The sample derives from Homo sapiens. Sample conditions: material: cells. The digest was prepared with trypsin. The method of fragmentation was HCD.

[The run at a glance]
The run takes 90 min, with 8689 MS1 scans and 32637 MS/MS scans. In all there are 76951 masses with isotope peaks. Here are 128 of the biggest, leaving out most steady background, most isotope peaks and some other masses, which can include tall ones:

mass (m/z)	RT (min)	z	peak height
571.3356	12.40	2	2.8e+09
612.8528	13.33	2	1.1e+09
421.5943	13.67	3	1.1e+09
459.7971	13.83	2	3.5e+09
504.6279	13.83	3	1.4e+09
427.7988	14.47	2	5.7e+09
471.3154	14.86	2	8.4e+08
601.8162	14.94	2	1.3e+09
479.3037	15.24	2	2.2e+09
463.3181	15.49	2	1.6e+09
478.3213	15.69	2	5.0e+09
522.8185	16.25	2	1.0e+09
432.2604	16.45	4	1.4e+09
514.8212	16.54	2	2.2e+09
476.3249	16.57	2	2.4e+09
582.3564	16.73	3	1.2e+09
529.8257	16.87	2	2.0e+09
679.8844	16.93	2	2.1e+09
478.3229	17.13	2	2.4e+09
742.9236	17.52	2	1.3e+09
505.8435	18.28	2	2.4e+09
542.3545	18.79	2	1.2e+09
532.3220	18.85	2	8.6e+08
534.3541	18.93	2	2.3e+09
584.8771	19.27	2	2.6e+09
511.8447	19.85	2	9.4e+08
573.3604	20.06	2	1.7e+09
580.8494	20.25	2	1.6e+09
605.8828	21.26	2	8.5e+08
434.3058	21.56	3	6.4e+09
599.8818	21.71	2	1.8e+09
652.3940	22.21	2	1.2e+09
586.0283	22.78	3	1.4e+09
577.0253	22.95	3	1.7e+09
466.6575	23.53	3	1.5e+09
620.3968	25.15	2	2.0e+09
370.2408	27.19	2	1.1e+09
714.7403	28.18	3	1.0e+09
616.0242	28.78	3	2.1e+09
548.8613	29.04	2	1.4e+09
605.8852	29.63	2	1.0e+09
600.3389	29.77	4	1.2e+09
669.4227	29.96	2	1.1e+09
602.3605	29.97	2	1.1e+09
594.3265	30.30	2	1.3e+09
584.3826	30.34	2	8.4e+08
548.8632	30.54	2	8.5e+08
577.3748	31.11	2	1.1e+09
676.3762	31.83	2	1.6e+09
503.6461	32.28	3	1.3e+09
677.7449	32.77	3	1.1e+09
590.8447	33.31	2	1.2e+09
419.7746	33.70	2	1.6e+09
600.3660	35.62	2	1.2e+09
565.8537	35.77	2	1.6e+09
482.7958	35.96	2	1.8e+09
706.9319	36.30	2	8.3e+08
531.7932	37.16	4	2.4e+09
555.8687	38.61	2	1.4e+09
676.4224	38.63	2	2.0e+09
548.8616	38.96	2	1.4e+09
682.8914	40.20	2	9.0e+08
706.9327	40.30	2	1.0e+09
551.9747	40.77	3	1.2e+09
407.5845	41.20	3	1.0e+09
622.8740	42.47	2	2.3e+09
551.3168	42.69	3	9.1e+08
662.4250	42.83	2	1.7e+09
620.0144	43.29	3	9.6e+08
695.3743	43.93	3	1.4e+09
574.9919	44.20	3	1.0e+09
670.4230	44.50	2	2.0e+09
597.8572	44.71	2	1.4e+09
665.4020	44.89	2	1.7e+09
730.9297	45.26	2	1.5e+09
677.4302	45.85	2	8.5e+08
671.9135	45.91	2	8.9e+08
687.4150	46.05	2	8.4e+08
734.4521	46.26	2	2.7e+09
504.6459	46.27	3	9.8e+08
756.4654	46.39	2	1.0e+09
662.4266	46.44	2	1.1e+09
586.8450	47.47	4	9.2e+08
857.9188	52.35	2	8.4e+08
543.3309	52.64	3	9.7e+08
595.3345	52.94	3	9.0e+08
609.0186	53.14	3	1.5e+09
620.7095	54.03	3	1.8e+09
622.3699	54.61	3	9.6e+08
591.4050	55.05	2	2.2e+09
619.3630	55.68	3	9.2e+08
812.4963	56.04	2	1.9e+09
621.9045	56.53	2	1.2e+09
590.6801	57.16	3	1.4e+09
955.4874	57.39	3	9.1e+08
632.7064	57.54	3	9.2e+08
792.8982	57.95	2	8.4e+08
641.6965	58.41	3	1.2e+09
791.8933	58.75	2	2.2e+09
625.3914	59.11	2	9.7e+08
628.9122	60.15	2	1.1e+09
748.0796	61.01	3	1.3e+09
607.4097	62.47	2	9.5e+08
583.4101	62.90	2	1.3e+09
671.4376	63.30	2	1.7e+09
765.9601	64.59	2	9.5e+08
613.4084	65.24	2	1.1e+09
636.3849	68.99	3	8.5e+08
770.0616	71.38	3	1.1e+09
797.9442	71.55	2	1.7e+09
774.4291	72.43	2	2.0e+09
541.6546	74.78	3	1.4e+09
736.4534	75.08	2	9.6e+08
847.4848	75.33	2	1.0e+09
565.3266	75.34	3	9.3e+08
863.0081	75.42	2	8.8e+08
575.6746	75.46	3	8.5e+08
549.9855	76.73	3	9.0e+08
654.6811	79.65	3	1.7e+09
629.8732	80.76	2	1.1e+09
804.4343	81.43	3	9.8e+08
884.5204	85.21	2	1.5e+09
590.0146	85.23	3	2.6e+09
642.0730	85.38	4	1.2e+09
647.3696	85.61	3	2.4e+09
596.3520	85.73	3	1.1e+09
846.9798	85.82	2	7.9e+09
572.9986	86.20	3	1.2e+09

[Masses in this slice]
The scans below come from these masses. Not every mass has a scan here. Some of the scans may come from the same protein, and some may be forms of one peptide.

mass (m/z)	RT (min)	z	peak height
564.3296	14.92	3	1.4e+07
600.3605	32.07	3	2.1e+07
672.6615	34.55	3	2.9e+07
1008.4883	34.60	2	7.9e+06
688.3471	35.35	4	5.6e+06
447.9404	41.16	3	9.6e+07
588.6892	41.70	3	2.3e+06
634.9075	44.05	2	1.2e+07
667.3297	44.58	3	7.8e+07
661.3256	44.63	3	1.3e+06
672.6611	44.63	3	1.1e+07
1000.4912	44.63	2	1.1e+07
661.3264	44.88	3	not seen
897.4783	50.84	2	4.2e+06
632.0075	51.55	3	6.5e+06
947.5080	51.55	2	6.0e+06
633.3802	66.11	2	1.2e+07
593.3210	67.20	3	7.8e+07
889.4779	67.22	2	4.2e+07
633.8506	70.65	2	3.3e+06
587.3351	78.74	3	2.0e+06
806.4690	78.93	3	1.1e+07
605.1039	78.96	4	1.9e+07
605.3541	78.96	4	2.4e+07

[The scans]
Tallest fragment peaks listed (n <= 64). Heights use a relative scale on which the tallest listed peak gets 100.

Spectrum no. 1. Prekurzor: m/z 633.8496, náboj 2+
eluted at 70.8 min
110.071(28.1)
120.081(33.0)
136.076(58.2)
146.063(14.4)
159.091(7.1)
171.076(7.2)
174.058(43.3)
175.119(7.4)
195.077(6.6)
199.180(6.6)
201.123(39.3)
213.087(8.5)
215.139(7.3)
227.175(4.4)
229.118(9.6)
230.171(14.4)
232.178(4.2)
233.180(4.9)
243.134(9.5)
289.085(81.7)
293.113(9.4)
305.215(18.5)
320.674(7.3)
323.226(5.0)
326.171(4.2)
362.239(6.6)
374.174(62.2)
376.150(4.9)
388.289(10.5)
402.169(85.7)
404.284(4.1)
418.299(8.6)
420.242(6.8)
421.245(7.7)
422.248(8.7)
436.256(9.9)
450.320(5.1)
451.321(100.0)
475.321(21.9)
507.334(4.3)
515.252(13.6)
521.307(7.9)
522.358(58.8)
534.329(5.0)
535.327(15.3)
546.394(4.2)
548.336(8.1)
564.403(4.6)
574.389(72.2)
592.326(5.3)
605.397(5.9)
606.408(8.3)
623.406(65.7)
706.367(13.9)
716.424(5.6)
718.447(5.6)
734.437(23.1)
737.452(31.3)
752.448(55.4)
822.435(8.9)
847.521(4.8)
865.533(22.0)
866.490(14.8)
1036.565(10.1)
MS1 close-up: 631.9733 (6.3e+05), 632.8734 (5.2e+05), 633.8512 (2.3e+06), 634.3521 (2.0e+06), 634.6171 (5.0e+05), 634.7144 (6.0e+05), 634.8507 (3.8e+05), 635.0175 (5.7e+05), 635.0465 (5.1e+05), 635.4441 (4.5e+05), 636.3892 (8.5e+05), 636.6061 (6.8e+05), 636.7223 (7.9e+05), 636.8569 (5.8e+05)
Assignment: (ac)-MDIIETAK(tmtpro) - secure
Protein: Phosphatidylcholine:ceramide cholinephosphotransferase 2 (SGMS2, Q8NHU3)
Peak identities: a1 146.063, b1 174.058, int II-CO 199.180, int DI-CO 201.123, int IE-CO 215.139, int II 227.175, int DI 229.118, int IE 243.134, b2 289.085, cleaved tag 305.215, a3 374.174, b3 402.169, y1 451.321, b4 515.252, y2 522.358, y3-H2O 605.397, y3 623.406, y4-H2O 734.437, y4 752.448, y5-H2O 847.521, y5 865.533

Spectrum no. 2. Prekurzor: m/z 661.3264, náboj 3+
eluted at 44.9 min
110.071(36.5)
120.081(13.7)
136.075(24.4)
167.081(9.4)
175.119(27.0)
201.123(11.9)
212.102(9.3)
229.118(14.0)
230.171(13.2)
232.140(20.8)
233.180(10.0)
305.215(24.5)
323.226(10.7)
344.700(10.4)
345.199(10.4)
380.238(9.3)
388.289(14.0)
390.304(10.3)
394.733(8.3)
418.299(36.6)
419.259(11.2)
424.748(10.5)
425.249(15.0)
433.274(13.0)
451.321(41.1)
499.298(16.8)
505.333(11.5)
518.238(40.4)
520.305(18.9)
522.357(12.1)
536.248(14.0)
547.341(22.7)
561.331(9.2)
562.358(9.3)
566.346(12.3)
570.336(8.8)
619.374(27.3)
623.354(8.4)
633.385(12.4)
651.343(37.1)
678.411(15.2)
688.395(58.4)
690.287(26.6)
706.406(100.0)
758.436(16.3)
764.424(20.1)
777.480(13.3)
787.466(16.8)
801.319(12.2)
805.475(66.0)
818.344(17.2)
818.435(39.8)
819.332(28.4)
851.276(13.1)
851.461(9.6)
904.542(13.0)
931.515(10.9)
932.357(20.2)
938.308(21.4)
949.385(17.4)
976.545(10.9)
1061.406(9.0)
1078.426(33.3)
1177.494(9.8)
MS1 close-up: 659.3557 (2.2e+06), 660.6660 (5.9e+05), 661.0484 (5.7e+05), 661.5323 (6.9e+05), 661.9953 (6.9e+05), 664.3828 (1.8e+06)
Assignment: (tmtpro)-ISGGSVVEMQGDEMT(-h2o)R - uncertain or (tmtpro)-ISGGSVVEMQGD(-h2o)EMTR - outside chance or (tmtpro)-ISGGSVVEMQGDE(-h2o)MTR - outside chance
Localization is not certain.
Protein: Isocitrate dehydrogenase [NADP] cytoplasmic (IDH1, O75874)
Peak identities (best match): y1 175.119, int VE-CO 201.123, int VE 229.118, cleaved tag 305.215, a1 390.304, b1 418.299, b2 505.333, y4 518.238, b3 562.358, b4 619.374, a5 678.411, b5-H2O 688.395, y6 690.287, b5 706.406, a6 777.480, b6-H2O 787.466, y7-NH3 801.319, b6 805.475, y7 818.344, b7 904.542, y8-NH3 932.357, y8 949.385, y9-NH3 1061.406, y9 1078.426, y10 1177.494

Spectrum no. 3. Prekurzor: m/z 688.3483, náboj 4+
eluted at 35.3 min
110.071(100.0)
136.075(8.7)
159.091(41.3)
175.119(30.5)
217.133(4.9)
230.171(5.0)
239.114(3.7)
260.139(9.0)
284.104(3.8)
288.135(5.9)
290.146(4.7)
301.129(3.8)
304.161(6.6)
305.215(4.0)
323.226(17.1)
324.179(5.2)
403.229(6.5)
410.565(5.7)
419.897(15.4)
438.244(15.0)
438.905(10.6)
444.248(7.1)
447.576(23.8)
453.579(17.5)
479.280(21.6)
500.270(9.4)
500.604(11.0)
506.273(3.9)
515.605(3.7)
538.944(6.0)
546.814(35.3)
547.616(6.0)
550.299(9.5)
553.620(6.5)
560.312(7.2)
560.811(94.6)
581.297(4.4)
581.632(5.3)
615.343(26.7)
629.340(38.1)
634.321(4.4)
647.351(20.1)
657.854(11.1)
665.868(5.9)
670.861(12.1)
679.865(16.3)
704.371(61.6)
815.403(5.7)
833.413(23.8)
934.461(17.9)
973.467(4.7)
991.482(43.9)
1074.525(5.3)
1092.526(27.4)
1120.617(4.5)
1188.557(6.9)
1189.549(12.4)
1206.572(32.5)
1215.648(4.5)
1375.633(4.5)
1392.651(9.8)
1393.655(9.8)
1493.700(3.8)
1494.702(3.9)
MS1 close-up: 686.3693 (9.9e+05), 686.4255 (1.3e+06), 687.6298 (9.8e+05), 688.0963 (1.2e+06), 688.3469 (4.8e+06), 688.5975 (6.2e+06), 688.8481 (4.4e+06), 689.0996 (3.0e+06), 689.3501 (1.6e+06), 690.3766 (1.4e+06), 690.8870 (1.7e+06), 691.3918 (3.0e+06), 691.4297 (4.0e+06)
Assignment: unidentified

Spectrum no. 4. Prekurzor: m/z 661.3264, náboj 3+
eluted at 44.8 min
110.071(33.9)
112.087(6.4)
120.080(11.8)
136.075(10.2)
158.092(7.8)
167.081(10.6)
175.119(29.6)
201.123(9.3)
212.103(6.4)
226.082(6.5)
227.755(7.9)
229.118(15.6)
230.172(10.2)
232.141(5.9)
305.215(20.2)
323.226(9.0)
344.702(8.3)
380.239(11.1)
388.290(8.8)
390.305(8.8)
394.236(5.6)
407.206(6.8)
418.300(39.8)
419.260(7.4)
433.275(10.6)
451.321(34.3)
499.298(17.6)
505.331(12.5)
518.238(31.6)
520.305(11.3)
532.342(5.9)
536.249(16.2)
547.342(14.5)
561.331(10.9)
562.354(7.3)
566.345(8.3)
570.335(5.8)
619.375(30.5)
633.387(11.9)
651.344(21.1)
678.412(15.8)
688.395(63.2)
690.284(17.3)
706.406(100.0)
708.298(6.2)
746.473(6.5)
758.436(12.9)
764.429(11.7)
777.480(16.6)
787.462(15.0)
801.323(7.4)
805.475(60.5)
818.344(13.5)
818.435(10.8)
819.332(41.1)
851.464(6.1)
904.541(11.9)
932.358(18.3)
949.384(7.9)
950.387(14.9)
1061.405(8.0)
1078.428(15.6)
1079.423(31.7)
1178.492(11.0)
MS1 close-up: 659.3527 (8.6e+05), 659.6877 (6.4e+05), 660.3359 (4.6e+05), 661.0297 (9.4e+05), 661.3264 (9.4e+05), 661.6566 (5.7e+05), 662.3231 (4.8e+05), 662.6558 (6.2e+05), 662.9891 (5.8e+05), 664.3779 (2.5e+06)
Assignment: unassigned

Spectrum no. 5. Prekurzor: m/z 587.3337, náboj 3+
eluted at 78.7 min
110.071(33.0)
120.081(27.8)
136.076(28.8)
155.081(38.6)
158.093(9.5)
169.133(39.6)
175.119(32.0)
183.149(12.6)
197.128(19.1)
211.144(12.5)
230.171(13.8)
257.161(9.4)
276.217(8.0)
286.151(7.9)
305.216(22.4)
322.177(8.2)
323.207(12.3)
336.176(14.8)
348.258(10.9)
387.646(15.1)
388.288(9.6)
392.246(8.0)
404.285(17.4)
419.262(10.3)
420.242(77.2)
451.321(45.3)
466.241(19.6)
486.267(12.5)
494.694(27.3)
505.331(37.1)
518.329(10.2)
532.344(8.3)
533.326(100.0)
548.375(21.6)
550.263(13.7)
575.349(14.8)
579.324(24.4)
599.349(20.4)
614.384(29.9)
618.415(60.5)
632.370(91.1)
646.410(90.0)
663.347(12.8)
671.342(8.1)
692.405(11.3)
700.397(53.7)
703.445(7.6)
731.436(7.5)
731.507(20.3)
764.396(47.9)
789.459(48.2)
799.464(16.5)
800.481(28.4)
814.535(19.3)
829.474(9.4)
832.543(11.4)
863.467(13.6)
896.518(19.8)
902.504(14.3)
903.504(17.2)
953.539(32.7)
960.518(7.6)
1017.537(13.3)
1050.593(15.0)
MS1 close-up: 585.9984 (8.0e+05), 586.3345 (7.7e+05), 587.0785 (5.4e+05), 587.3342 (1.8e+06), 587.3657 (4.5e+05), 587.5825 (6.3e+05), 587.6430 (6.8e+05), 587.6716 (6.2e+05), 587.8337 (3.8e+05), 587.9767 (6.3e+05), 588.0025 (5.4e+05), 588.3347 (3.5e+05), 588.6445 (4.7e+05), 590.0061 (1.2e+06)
Assignment: (tmtpro)-DLLPGPVTLVM(ox)ER - probable
Protein: Threonylcarbamoyl-AMP synthase (YRDC, Q86U90)
Peak identities: y1-NH3 158.093, y1 175.119, y2-H2O 286.151, cleaved tag 305.216, a1 392.246, b1 420.242, y4-CH4SO 486.267, a2 505.331, b2 533.326, y4 550.263, y5-CH4SO 599.349, a3 618.415, b3 646.410, y5 663.347, y6-CH4SO 700.397, y6 764.396, y7-CH4SO 799.464, b5 800.481, y7 863.467, y8-CH4SO 896.518, y9-CH4SO 953.539, y8 960.518, y9 1017.537, y10-CH4SO 1050.593

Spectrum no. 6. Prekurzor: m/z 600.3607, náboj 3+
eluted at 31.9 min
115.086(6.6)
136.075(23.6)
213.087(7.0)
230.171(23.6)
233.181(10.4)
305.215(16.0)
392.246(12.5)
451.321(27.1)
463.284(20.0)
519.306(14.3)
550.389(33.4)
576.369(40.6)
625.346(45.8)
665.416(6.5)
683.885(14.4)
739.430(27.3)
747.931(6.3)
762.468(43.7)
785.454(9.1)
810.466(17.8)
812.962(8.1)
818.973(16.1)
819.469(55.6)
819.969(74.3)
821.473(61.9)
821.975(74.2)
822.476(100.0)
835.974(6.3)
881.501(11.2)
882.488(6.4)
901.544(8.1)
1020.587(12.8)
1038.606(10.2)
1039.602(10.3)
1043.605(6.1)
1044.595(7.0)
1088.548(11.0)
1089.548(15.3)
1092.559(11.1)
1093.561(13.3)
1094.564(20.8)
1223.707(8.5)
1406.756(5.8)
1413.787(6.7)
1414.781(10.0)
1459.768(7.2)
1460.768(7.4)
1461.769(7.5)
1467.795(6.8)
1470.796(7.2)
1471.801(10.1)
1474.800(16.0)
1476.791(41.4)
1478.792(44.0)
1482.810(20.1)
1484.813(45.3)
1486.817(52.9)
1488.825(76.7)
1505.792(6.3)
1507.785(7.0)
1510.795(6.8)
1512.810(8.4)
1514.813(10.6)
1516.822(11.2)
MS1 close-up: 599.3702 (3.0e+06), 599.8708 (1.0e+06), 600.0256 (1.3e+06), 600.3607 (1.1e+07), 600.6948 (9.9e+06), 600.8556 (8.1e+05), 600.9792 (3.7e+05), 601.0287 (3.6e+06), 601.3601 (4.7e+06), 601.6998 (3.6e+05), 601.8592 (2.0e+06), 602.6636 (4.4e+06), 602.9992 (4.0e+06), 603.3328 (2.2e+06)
Assignment: (tmtpro)-SAIYAARPDVK(tmtpro) - secure
Protein: Alpha-adducin (ADD1, P35611)
Peak identities: imm. Y 136.075, cleaved tag 305.215, b1 392.246, y1 451.321, b2 463.284, b7(2+) 519.306, y2 550.389, b3 576.369, b9(2+) 625.346, y3 665.416, b4 739.430, y4 762.468, b5 810.466, b6 881.501, y5-NH3 901.544, b7-NH3 1020.587, y8 1223.707

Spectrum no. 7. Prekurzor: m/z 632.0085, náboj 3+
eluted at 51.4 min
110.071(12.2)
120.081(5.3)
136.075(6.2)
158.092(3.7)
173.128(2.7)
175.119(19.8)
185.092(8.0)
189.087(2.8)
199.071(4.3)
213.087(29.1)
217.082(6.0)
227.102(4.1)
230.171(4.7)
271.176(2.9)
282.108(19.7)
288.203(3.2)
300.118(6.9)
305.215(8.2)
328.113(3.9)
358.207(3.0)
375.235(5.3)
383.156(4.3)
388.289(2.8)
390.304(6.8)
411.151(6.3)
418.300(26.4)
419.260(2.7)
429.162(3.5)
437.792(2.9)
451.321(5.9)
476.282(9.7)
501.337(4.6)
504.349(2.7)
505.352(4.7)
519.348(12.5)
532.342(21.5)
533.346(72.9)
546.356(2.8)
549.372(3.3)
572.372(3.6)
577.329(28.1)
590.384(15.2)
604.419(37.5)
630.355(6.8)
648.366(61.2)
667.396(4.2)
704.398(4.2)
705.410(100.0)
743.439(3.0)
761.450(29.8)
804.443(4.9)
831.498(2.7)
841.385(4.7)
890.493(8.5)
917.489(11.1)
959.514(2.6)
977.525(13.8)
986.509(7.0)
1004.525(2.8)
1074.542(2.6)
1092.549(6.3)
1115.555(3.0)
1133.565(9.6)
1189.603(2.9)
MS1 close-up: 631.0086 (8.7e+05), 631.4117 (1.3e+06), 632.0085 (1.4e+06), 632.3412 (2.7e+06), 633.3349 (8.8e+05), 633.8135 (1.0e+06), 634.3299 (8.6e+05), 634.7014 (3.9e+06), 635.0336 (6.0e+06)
Assignment: (tmtpro)-LTADPDSEIATTSLR - secure
Protein: E3 SUMO-protein ligase PIAS1 (PIAS1, O75925) (or a close relative)
Peak identities: y1-NH3 158.092, y1 175.119, int DP-CO 185.092, int TS 189.087, int SE-H2O 199.071, int DP 213.087, int SE 217.082, y2-NH3 271.176, int PDS-H2O 282.108, y2 288.203, int PDS 300.118, cleaved tag 305.215, int DPD 328.113, y3-NH3 358.207, y3 375.235, a1 390.304, b1 418.300, int PDSE 429.162, y4 476.282, b2-H2O 501.337, b2 519.348, b3-H2O 572.372, y5 577.329, b3 590.384, y6-H2O 630.355, y6 648.366, b4 705.410, y7-H2O 743.439, y7 761.450, y8 890.493, b6 917.489, y9-H2O 959.514, y9 977.525, b7-H2O 986.509, b7 1004.525, y10-H2O 1074.542, y10 1092.549, b8-H2O 1115.555, b8 1133.565, y11 1189.603

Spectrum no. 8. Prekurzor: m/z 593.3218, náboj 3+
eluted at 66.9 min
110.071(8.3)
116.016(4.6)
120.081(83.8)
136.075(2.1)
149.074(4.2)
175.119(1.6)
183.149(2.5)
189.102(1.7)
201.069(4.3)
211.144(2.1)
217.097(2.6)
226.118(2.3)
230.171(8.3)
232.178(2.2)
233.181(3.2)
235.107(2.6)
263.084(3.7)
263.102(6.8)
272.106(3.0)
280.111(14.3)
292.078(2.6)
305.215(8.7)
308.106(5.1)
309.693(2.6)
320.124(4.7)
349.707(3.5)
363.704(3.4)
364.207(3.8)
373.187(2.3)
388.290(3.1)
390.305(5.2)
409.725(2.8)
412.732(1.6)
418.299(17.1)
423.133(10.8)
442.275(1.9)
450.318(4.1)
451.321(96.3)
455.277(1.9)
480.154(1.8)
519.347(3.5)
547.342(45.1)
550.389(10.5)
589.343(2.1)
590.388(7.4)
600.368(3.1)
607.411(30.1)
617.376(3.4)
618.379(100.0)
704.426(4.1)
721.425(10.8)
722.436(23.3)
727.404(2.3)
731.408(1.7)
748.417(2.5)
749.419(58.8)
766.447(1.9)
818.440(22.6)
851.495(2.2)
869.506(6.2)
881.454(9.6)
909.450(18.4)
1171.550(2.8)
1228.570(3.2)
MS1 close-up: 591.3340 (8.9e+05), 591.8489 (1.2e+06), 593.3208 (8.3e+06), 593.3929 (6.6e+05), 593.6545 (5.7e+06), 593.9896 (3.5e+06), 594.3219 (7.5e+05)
Assignment: (tmtpro)-LEAMC(cam)FDGVK(tmtpro) - secure
Protein: Eukaryotic translation initiation factor 1A, X-chromosomal (EIF1AX, P47813)
Peak identities: imm. F 120.081, int FD-CO 235.107, int FD 263.102, int C(cam)F-CO 280.111, int MC(cam) 292.078, cleaved tag 305.215, int C(cam)F 308.106, int FDG 320.124, a1 390.305, b1 418.299, int C(cam)FD 423.133, y1 451.321, int C(cam)FDG 480.154, a2 519.347, b2 547.342, y2 550.389, a3 590.388, b3-H2O 600.368, y3 607.411, b3 618.379, y4-H2O 704.426, a4 721.425, y4 722.436, b4-H2O 731.408, b4 749.419, y5-H2O 851.495, y5 869.506, a5 881.454, b5 909.450, b7 1171.550, b8 1228.570

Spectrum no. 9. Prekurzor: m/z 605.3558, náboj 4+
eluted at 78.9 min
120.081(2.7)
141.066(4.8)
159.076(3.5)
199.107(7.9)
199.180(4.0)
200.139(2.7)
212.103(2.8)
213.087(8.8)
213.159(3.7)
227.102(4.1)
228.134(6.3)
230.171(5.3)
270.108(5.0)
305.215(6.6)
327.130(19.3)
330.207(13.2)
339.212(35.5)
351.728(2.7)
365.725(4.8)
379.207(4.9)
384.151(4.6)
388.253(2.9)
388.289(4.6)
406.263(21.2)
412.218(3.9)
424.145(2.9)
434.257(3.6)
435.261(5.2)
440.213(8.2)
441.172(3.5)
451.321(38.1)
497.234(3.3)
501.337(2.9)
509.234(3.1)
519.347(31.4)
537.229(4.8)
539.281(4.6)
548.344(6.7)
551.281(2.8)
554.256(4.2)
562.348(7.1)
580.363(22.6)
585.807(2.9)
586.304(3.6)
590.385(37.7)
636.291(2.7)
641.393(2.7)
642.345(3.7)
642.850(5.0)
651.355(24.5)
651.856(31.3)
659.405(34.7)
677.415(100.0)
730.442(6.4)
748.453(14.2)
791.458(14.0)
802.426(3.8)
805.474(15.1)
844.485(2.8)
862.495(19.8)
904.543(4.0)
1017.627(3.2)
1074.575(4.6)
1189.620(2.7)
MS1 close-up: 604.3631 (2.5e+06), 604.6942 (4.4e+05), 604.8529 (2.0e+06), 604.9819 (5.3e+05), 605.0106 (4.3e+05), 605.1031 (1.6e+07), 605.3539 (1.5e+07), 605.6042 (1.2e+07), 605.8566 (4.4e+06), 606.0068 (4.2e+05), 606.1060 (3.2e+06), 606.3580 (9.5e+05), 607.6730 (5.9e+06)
Assignment: (tmtpro)-TLASAGGPDNLVLLNPEK(tmtpro) selected as M+1 - secure
Protein: Alpha-adducin (ADD1, P35611)
Peak identities: int AS-H2O 141.066, int AS 159.076, int PE-CO 199.107, int NL-CO 200.139, int NP 212.103, int PD 213.087, int LV 213.159, int PE 227.102, int NL 228.134, int GPD 270.108, cleaved tag 305.215, int PDN 327.130, y3-H2O(2+) 330.207, y3(2+) 339.212, int GPDN 384.151, b1 406.263, int PDNL 440.213, y1 451.321, b2-H2O 501.337, b2 519.347, int PDNLV 539.281, y2-H2O 562.348, y2 580.363, b3 590.385, b4-H2O 659.405, b4 677.415, b5-H2O 730.442, b5 748.453, y4 791.458, b6 805.474, b7-H2O 844.485, b7 862.495, y5 904.543, y6 1017.627, b9 1074.575

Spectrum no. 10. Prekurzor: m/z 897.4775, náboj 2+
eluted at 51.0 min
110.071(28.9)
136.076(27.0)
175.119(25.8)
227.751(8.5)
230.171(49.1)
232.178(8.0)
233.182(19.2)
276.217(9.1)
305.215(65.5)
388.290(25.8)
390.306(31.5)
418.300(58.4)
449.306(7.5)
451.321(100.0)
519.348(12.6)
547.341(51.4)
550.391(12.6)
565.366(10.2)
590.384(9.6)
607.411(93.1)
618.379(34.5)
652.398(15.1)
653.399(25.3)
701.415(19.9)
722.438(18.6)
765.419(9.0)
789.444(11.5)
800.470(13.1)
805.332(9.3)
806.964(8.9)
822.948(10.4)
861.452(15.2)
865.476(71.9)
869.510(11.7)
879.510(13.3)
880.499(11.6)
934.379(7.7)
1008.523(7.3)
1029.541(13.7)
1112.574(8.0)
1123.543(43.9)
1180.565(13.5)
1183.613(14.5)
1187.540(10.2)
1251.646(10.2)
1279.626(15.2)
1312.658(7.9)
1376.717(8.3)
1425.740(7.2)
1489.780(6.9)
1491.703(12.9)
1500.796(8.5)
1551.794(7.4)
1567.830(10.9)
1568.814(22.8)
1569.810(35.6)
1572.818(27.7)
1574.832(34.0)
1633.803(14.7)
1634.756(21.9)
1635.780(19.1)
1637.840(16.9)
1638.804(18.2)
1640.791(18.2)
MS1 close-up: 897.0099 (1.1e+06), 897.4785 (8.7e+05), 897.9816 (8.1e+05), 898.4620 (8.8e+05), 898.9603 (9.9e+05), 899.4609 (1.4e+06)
Relative to scan 8, the neutral mass is about 16.00 Da heavier. Shared peaks include scan 8's b1, b2, b3, y1, y2, y3, y4 and y5. Shifted by that mass: scan 8's b4 to 765.419, b7 to 1187.540.
Assignment: (tmtpro)-LEAM(ox)C(cam)FDGVK(tmtpro) - secure
Protein: Eukaryotic translation initiation factor 1A, X-chromosomal (EIF1AX, P47813)
Peak identities: cleaved tag 305.215, a1 390.306, b1 418.300, y1 451.321, a2 519.348, b2 547.341, y2 550.391, a3 590.384, y3 607.411, b3 618.379, b4-CH4SO 701.415, y4 722.438, b4 765.419, b5-CH4SO 861.452, precursor-CH4SO(2+) 865.476, y5 869.510, b6-CH4SO 1008.523, y6 1029.541, y7-CH4SO 1112.574, b7-CH4SO 1123.543, b8-CH4SO 1180.565, y8-CH4SO 1183.613, b7 1187.540, b9-CH4SO 1279.626, y9-CH4SO 1312.658

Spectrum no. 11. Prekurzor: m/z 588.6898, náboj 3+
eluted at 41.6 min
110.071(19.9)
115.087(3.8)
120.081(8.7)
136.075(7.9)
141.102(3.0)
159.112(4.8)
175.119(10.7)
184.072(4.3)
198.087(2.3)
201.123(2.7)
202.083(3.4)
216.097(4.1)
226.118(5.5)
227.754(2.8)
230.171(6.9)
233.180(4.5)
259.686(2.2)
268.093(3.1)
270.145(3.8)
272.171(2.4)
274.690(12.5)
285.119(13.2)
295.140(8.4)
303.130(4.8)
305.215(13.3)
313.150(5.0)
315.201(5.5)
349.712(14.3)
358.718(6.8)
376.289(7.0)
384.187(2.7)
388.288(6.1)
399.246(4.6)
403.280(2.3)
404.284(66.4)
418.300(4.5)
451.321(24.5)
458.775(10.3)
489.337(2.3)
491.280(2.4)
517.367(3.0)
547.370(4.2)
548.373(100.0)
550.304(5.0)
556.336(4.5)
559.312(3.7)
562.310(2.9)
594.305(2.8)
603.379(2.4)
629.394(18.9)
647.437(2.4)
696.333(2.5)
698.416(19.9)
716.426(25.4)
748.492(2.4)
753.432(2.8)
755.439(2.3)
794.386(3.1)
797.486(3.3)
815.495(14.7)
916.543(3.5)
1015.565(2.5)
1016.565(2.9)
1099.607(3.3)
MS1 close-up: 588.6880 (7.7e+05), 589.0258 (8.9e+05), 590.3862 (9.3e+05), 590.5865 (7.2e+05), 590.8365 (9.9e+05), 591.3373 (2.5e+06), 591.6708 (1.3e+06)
Assignment: (tmtpro)-VPQSVTNSVPK(tmtpro) - secure
Protein: Rho GTPase-activating protein 32 (ARHGAP32, A7KAX9)
Peak identities: int NS-H2O 184.072, int QS-H2O 198.087, int VT 201.123, int NS 202.083, int QS 216.097, int PQ 226.118, y2(2+) 274.690, int TNS-H2O 285.119, int PQS-H2O 295.140, int TNS 303.130, cleaved tag 305.215, int PQS 313.150, a1 376.289, b1 404.284, y1 451.321, y2 548.373, b3 629.394, y3 647.437, b4-H2O 698.416, b4 716.426, b5-H2O 797.486, b5 815.495, b6 916.543, b8-H2O 1099.607

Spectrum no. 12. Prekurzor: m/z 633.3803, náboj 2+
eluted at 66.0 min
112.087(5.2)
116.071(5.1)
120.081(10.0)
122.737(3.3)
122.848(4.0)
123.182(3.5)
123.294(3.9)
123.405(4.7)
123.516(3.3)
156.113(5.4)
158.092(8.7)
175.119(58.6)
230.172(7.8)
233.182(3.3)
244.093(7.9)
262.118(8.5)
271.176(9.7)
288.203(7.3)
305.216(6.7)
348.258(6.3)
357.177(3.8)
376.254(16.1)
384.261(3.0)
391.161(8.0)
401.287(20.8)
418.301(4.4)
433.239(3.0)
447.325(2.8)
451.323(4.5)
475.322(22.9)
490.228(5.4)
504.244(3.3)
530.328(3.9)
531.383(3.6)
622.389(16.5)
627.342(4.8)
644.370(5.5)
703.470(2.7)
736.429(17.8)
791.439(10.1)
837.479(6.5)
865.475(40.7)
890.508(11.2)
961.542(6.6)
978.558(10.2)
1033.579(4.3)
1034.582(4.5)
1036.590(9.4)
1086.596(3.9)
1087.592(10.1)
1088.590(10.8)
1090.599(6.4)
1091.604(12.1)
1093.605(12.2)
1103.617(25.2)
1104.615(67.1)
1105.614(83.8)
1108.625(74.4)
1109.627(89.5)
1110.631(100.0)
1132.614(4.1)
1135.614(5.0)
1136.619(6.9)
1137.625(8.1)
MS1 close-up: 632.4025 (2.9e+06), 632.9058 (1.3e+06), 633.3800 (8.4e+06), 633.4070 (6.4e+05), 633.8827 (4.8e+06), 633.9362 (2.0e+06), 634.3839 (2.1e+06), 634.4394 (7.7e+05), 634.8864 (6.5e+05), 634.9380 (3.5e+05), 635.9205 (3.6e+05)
Assignment: (tmtpro)-AVFNEILR - secure
Protein: HCLS1-binding protein 3 (HS1BP3, Q53T59)
Peak identities: imm. R-NH3 112.087, imm. F 120.081, y1-NH3 158.092, y1 175.119, y2-NH3 271.176, y2 288.203, cleaved tag 305.216, a1 348.258, int NEI 357.177, b1 376.254, y3-NH3 384.261, int FNE 391.161, y3 401.287, a2 447.325, b2 475.322, int VFNE 490.228, int FNEI 504.244, y4 530.328, b3 622.389, y5-NH3 627.342, y5 644.370, b4 736.429, y6 791.439, a5 837.479, b5 865.475, y7 890.508, b6-NH3 961.542, b6 978.558

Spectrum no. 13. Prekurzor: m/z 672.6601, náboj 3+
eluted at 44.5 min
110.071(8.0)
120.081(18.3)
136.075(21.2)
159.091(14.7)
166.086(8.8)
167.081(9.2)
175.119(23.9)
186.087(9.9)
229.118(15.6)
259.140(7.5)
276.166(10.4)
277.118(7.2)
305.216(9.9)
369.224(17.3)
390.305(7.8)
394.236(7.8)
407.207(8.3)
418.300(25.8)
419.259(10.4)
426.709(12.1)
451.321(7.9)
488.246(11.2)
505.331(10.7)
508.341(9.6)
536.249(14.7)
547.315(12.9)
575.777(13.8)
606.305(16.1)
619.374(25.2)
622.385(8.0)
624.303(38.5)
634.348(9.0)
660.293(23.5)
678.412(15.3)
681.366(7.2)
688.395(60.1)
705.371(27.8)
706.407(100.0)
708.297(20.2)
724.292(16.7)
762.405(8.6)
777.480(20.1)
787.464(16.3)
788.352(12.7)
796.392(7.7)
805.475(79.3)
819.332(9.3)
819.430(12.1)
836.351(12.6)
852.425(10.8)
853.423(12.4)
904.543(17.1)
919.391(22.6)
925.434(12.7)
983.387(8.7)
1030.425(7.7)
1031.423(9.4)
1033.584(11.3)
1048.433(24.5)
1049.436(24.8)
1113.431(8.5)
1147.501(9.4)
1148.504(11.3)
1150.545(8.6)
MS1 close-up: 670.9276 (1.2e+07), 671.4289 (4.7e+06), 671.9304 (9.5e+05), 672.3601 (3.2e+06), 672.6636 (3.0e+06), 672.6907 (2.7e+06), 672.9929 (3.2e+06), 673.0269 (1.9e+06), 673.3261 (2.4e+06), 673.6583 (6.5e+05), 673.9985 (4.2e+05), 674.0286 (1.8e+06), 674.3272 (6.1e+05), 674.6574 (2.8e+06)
Assignment: (tmtpro)-ISGGSVVEM(ox)QGDEMTR - secure
Protein: Isocitrate dehydrogenase [NADP] cytoplasmic (IDH1, O75874)
Peak identities: y1 175.119, int QG 186.087, int VE 229.118, y2-NH3 259.140, y2 276.166, cleaved tag 305.216, a1 390.305, y3 407.207, b1 418.300, b2 505.331, y4 536.249, b4 619.374, a5 678.412, b5-H2O 688.395, b5 706.407, y6 708.297, a6 777.480, b6-H2O 787.464, b6 805.475, y7-NH3 819.332, y7 836.351, b7 904.543, y8-CH4SO 919.391, y8 983.387, b8 1033.584, y9-CH4SO 1048.433, y9-CH4SO iso1 1049.436, y10-CH4SO 1147.501, y10-CH4SO iso1 1148.504

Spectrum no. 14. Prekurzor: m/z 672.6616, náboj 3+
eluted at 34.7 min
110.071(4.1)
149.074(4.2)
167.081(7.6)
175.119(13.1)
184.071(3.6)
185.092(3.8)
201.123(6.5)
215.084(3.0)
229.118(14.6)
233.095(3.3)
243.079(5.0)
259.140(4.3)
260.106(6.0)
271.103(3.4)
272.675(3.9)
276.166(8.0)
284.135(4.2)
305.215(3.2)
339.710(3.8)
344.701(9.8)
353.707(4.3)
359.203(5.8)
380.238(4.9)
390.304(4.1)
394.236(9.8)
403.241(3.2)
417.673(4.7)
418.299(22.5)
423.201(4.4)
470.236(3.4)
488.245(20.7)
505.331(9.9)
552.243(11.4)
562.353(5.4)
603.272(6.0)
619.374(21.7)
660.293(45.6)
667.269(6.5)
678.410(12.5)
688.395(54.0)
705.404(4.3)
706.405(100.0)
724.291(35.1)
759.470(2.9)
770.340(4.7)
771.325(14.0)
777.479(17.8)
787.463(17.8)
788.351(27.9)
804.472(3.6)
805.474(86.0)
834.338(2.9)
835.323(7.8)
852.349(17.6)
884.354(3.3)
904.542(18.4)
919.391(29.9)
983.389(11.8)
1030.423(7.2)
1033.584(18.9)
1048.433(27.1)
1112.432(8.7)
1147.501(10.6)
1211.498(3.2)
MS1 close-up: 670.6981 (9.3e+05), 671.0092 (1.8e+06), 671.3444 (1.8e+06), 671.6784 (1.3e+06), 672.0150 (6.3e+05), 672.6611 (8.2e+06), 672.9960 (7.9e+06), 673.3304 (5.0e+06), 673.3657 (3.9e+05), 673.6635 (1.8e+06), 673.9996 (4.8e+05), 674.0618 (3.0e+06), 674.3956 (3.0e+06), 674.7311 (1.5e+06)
The same precursor as scan 13, but 10 min earlier. A modification may sit on another residue here, which would move the fragments between the two sites. Shared peaks include scan 13's b4, b5, b6, b7, b8, y1, y2 and y8.
Assignment: (tmtpro)-ISGGSVVEMQGDEM(ox)TR - secure
Protein: Isocitrate dehydrogenase [NADP] cytoplasmic (IDH1, O75874)
Peak identities: y1 175.119, int VE-CO 201.123, int VE 229.118, y2-NH3 259.140, int MQ 260.106, y2 276.166, cleaved tag 305.215, y3-CH4SO 359.203, a1 390.304, y7-H2O(2+) 417.673, b1 418.299, y3 423.201, y4-CH4SO 488.245, b2 505.331, y4 552.243, b3 562.353, y5-CH4SO 603.272, b4 619.374, y6-CH4SO 660.293, y5 667.269, a5 678.410, b5-H2O 688.395, b5 706.405, y6 724.291, a6 777.479, b6-H2O 787.463, y7-CH4SO 788.351, b6 805.474, y7-H2O 834.338, y7-NH3 835.323, y7 852.349, b7 904.542, y8-CH4SO 919.391, y8 983.389, b8 1033.584, y9-CH4SO 1048.433, y9 1112.432, y10-CH4SO 1147.501, y10 1211.498

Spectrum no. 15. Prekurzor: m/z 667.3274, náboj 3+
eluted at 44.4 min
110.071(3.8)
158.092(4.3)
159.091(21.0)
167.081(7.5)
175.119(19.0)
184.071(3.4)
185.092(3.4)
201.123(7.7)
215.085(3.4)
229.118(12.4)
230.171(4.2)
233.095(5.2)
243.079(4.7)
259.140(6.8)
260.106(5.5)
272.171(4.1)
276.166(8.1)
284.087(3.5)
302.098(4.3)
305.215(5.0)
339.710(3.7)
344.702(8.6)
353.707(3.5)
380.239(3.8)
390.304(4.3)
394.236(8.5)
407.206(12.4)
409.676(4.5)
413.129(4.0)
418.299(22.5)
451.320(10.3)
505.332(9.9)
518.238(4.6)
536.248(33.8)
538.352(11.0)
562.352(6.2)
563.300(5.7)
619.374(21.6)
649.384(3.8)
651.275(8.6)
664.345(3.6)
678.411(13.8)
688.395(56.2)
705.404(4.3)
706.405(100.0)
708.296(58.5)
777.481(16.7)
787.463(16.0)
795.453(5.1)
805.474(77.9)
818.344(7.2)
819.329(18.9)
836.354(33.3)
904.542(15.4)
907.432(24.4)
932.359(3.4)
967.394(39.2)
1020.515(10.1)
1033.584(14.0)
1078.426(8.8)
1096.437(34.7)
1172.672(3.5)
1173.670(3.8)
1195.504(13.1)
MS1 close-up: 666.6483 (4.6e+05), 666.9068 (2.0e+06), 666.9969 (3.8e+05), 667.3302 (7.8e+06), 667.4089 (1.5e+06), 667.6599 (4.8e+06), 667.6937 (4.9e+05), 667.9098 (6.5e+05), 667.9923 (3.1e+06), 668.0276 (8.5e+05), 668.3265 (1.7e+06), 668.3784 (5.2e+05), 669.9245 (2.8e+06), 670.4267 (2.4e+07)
Relative to scan 13, the neutral mass is about 16.00 Da lighter. The peaks in common include that scan's b7, b8, y1, y2, y3, y4, y6 and y7. Moved by the same mass: scan 13's y8 to 967.394.
Assignment: (tmtpro)-ISGGSVVEMQGDEMTR - secure
Protein: Isocitrate dehydrogenase [NADP] cytoplasmic (IDH1, O75874)
Peak identities: y1-NH3 158.092, y1 175.119, int VE-CO 201.123, int MT-H2O 215.085, int VE 229.118, int MT 233.095, y2-NH3 259.140, int MQ 260.106, y2 276.166, int GDE-H2O 284.087, int GDE 302.098, cleaved tag 305.215, a1 390.304, y3 407.206, y7-H2O(2+) 409.676, b1 418.299, b2 505.332, y4-H2O 518.238, y4 536.248, b3 562.352, b4 619.374, y5 651.275, a5 678.411, b5-H2O 688.395, b5 706.405, y6 708.296, a6 777.481, b6-H2O 787.463, b6 805.474, y7-H2O 818.344, y7-NH3 819.329, y7 836.354, b7 904.542, y8 967.394, b8 1033.584, y9-H2O 1078.426, y9 1096.437, y10 1195.504

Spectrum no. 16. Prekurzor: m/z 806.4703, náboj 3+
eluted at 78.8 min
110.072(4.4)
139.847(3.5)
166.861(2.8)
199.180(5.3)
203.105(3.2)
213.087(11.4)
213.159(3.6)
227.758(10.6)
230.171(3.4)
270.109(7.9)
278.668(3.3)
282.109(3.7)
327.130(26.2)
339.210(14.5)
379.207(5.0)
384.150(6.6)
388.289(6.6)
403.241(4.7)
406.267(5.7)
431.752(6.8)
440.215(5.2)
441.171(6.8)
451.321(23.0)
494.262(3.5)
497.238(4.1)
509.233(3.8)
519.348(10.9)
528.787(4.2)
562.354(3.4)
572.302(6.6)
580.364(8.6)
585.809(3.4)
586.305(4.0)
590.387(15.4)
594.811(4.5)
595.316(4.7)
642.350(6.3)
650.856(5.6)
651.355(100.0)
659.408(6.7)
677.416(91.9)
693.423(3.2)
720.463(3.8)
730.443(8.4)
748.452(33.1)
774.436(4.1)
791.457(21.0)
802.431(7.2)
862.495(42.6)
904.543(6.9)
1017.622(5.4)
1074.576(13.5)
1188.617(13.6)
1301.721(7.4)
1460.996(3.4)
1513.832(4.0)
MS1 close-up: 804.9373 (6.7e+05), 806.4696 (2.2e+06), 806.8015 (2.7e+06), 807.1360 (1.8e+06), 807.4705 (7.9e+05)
Assignment: (tmtpro)-TLASAGGPDNLVLLNPEK(tmtpro) - secure
Protein: Alpha-adducin (ADD1, P35611)
Peak identities: int PD 213.087, int LV 213.159, int GPD 270.109, int PDN 327.130, y3(2+) 339.210, int GPDN 384.150, b1 406.267, int PDNL 440.215, y1 451.321, b2 519.348, y2-H2O 562.354, y2 580.364, b3 590.387, b4-H2O 659.408, b4 677.416, a5 720.463, b5-H2O 730.443, b5 748.452, y4-NH3 774.436, y4 791.457, b7 862.495, y5 904.543, y6 1017.622, b9 1074.576, b10 1188.617

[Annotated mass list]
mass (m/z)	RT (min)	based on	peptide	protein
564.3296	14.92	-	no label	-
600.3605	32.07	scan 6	(tmtpro)-SAIYAARPDVK(tmtpro)	ADD1
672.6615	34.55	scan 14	(tmtpro)-ISGGSVVEMQGDEM(ox)TR	IDH1
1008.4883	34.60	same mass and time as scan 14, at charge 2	(tmtpro)-ISGGSVVEMQGDEM(ox)TR	IDH1
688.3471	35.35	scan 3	no label	-
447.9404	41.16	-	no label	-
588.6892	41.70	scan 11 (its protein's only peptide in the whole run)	(tmtpro)-VPQSVTNSVPK(tmtpro)	ARHGAP32 (rests on one peptide)
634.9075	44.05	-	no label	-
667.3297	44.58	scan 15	(tmtpro)-ISGGSVVEMQGDEMTR	IDH1
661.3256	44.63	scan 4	no label	-
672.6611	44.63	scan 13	(tmtpro)-ISGGSVVEM(ox)QGDEMTR	IDH1
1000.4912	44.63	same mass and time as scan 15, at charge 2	(tmtpro)-ISGGSVVEMQGDEMTR	IDH1
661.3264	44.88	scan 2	(tmtpro)-ISGGSVVEMQGDEMT(-h2o)R (site uncertain)	IDH1
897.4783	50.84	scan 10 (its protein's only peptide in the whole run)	(tmtpro)-LEAM(ox)C(cam)FDGVK(tmtpro)	EIF1AX (rests on one peptide)
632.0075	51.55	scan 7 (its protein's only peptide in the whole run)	(tmtpro)-LTADPDSEIATTSLR	PIAS1 (or a close relative) (rests on one peptide)
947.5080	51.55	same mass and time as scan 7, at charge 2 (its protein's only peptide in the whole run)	(tmtpro)-LTADPDSEIATTSLR	PIAS1 (or a close relative) (rests on one peptide)
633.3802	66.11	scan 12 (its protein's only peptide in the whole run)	(tmtpro)-AVFNEILR	HS1BP3 (rests on one peptide)
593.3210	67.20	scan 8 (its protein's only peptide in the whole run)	(tmtpro)-LEAMC(cam)FDGVK(tmtpro)	EIF1AX (rests on one peptide)
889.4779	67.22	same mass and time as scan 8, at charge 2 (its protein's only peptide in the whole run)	(tmtpro)-LEAMC(cam)FDGVK(tmtpro)	EIF1AX (rests on one peptide)
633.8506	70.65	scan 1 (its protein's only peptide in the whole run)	(ac)-MDIIETAK(tmtpro)	SGMS2 (rests on one peptide)
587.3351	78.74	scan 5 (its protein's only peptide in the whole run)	(tmtpro)-DLLPGPVTLVM(ox)ER	YRDC (rests on one peptide)
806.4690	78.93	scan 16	(tmtpro)-TLASAGGPDNLVLLNPEK(tmtpro)	ADD1
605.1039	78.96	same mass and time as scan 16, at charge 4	(tmtpro)-TLASAGGPDNLVLLNPEK(tmtpro)	ADD1
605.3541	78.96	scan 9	(tmtpro)-TLASAGGPDNLVLLNPEK(tmtpro) selected as M+1	ADD1

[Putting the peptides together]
- Scans 6, 9 and 16: 2 peptides of Alpha-adducin (ADD1, P35611). These scans cover residues 225-235 and 331-348 of its 737 residues.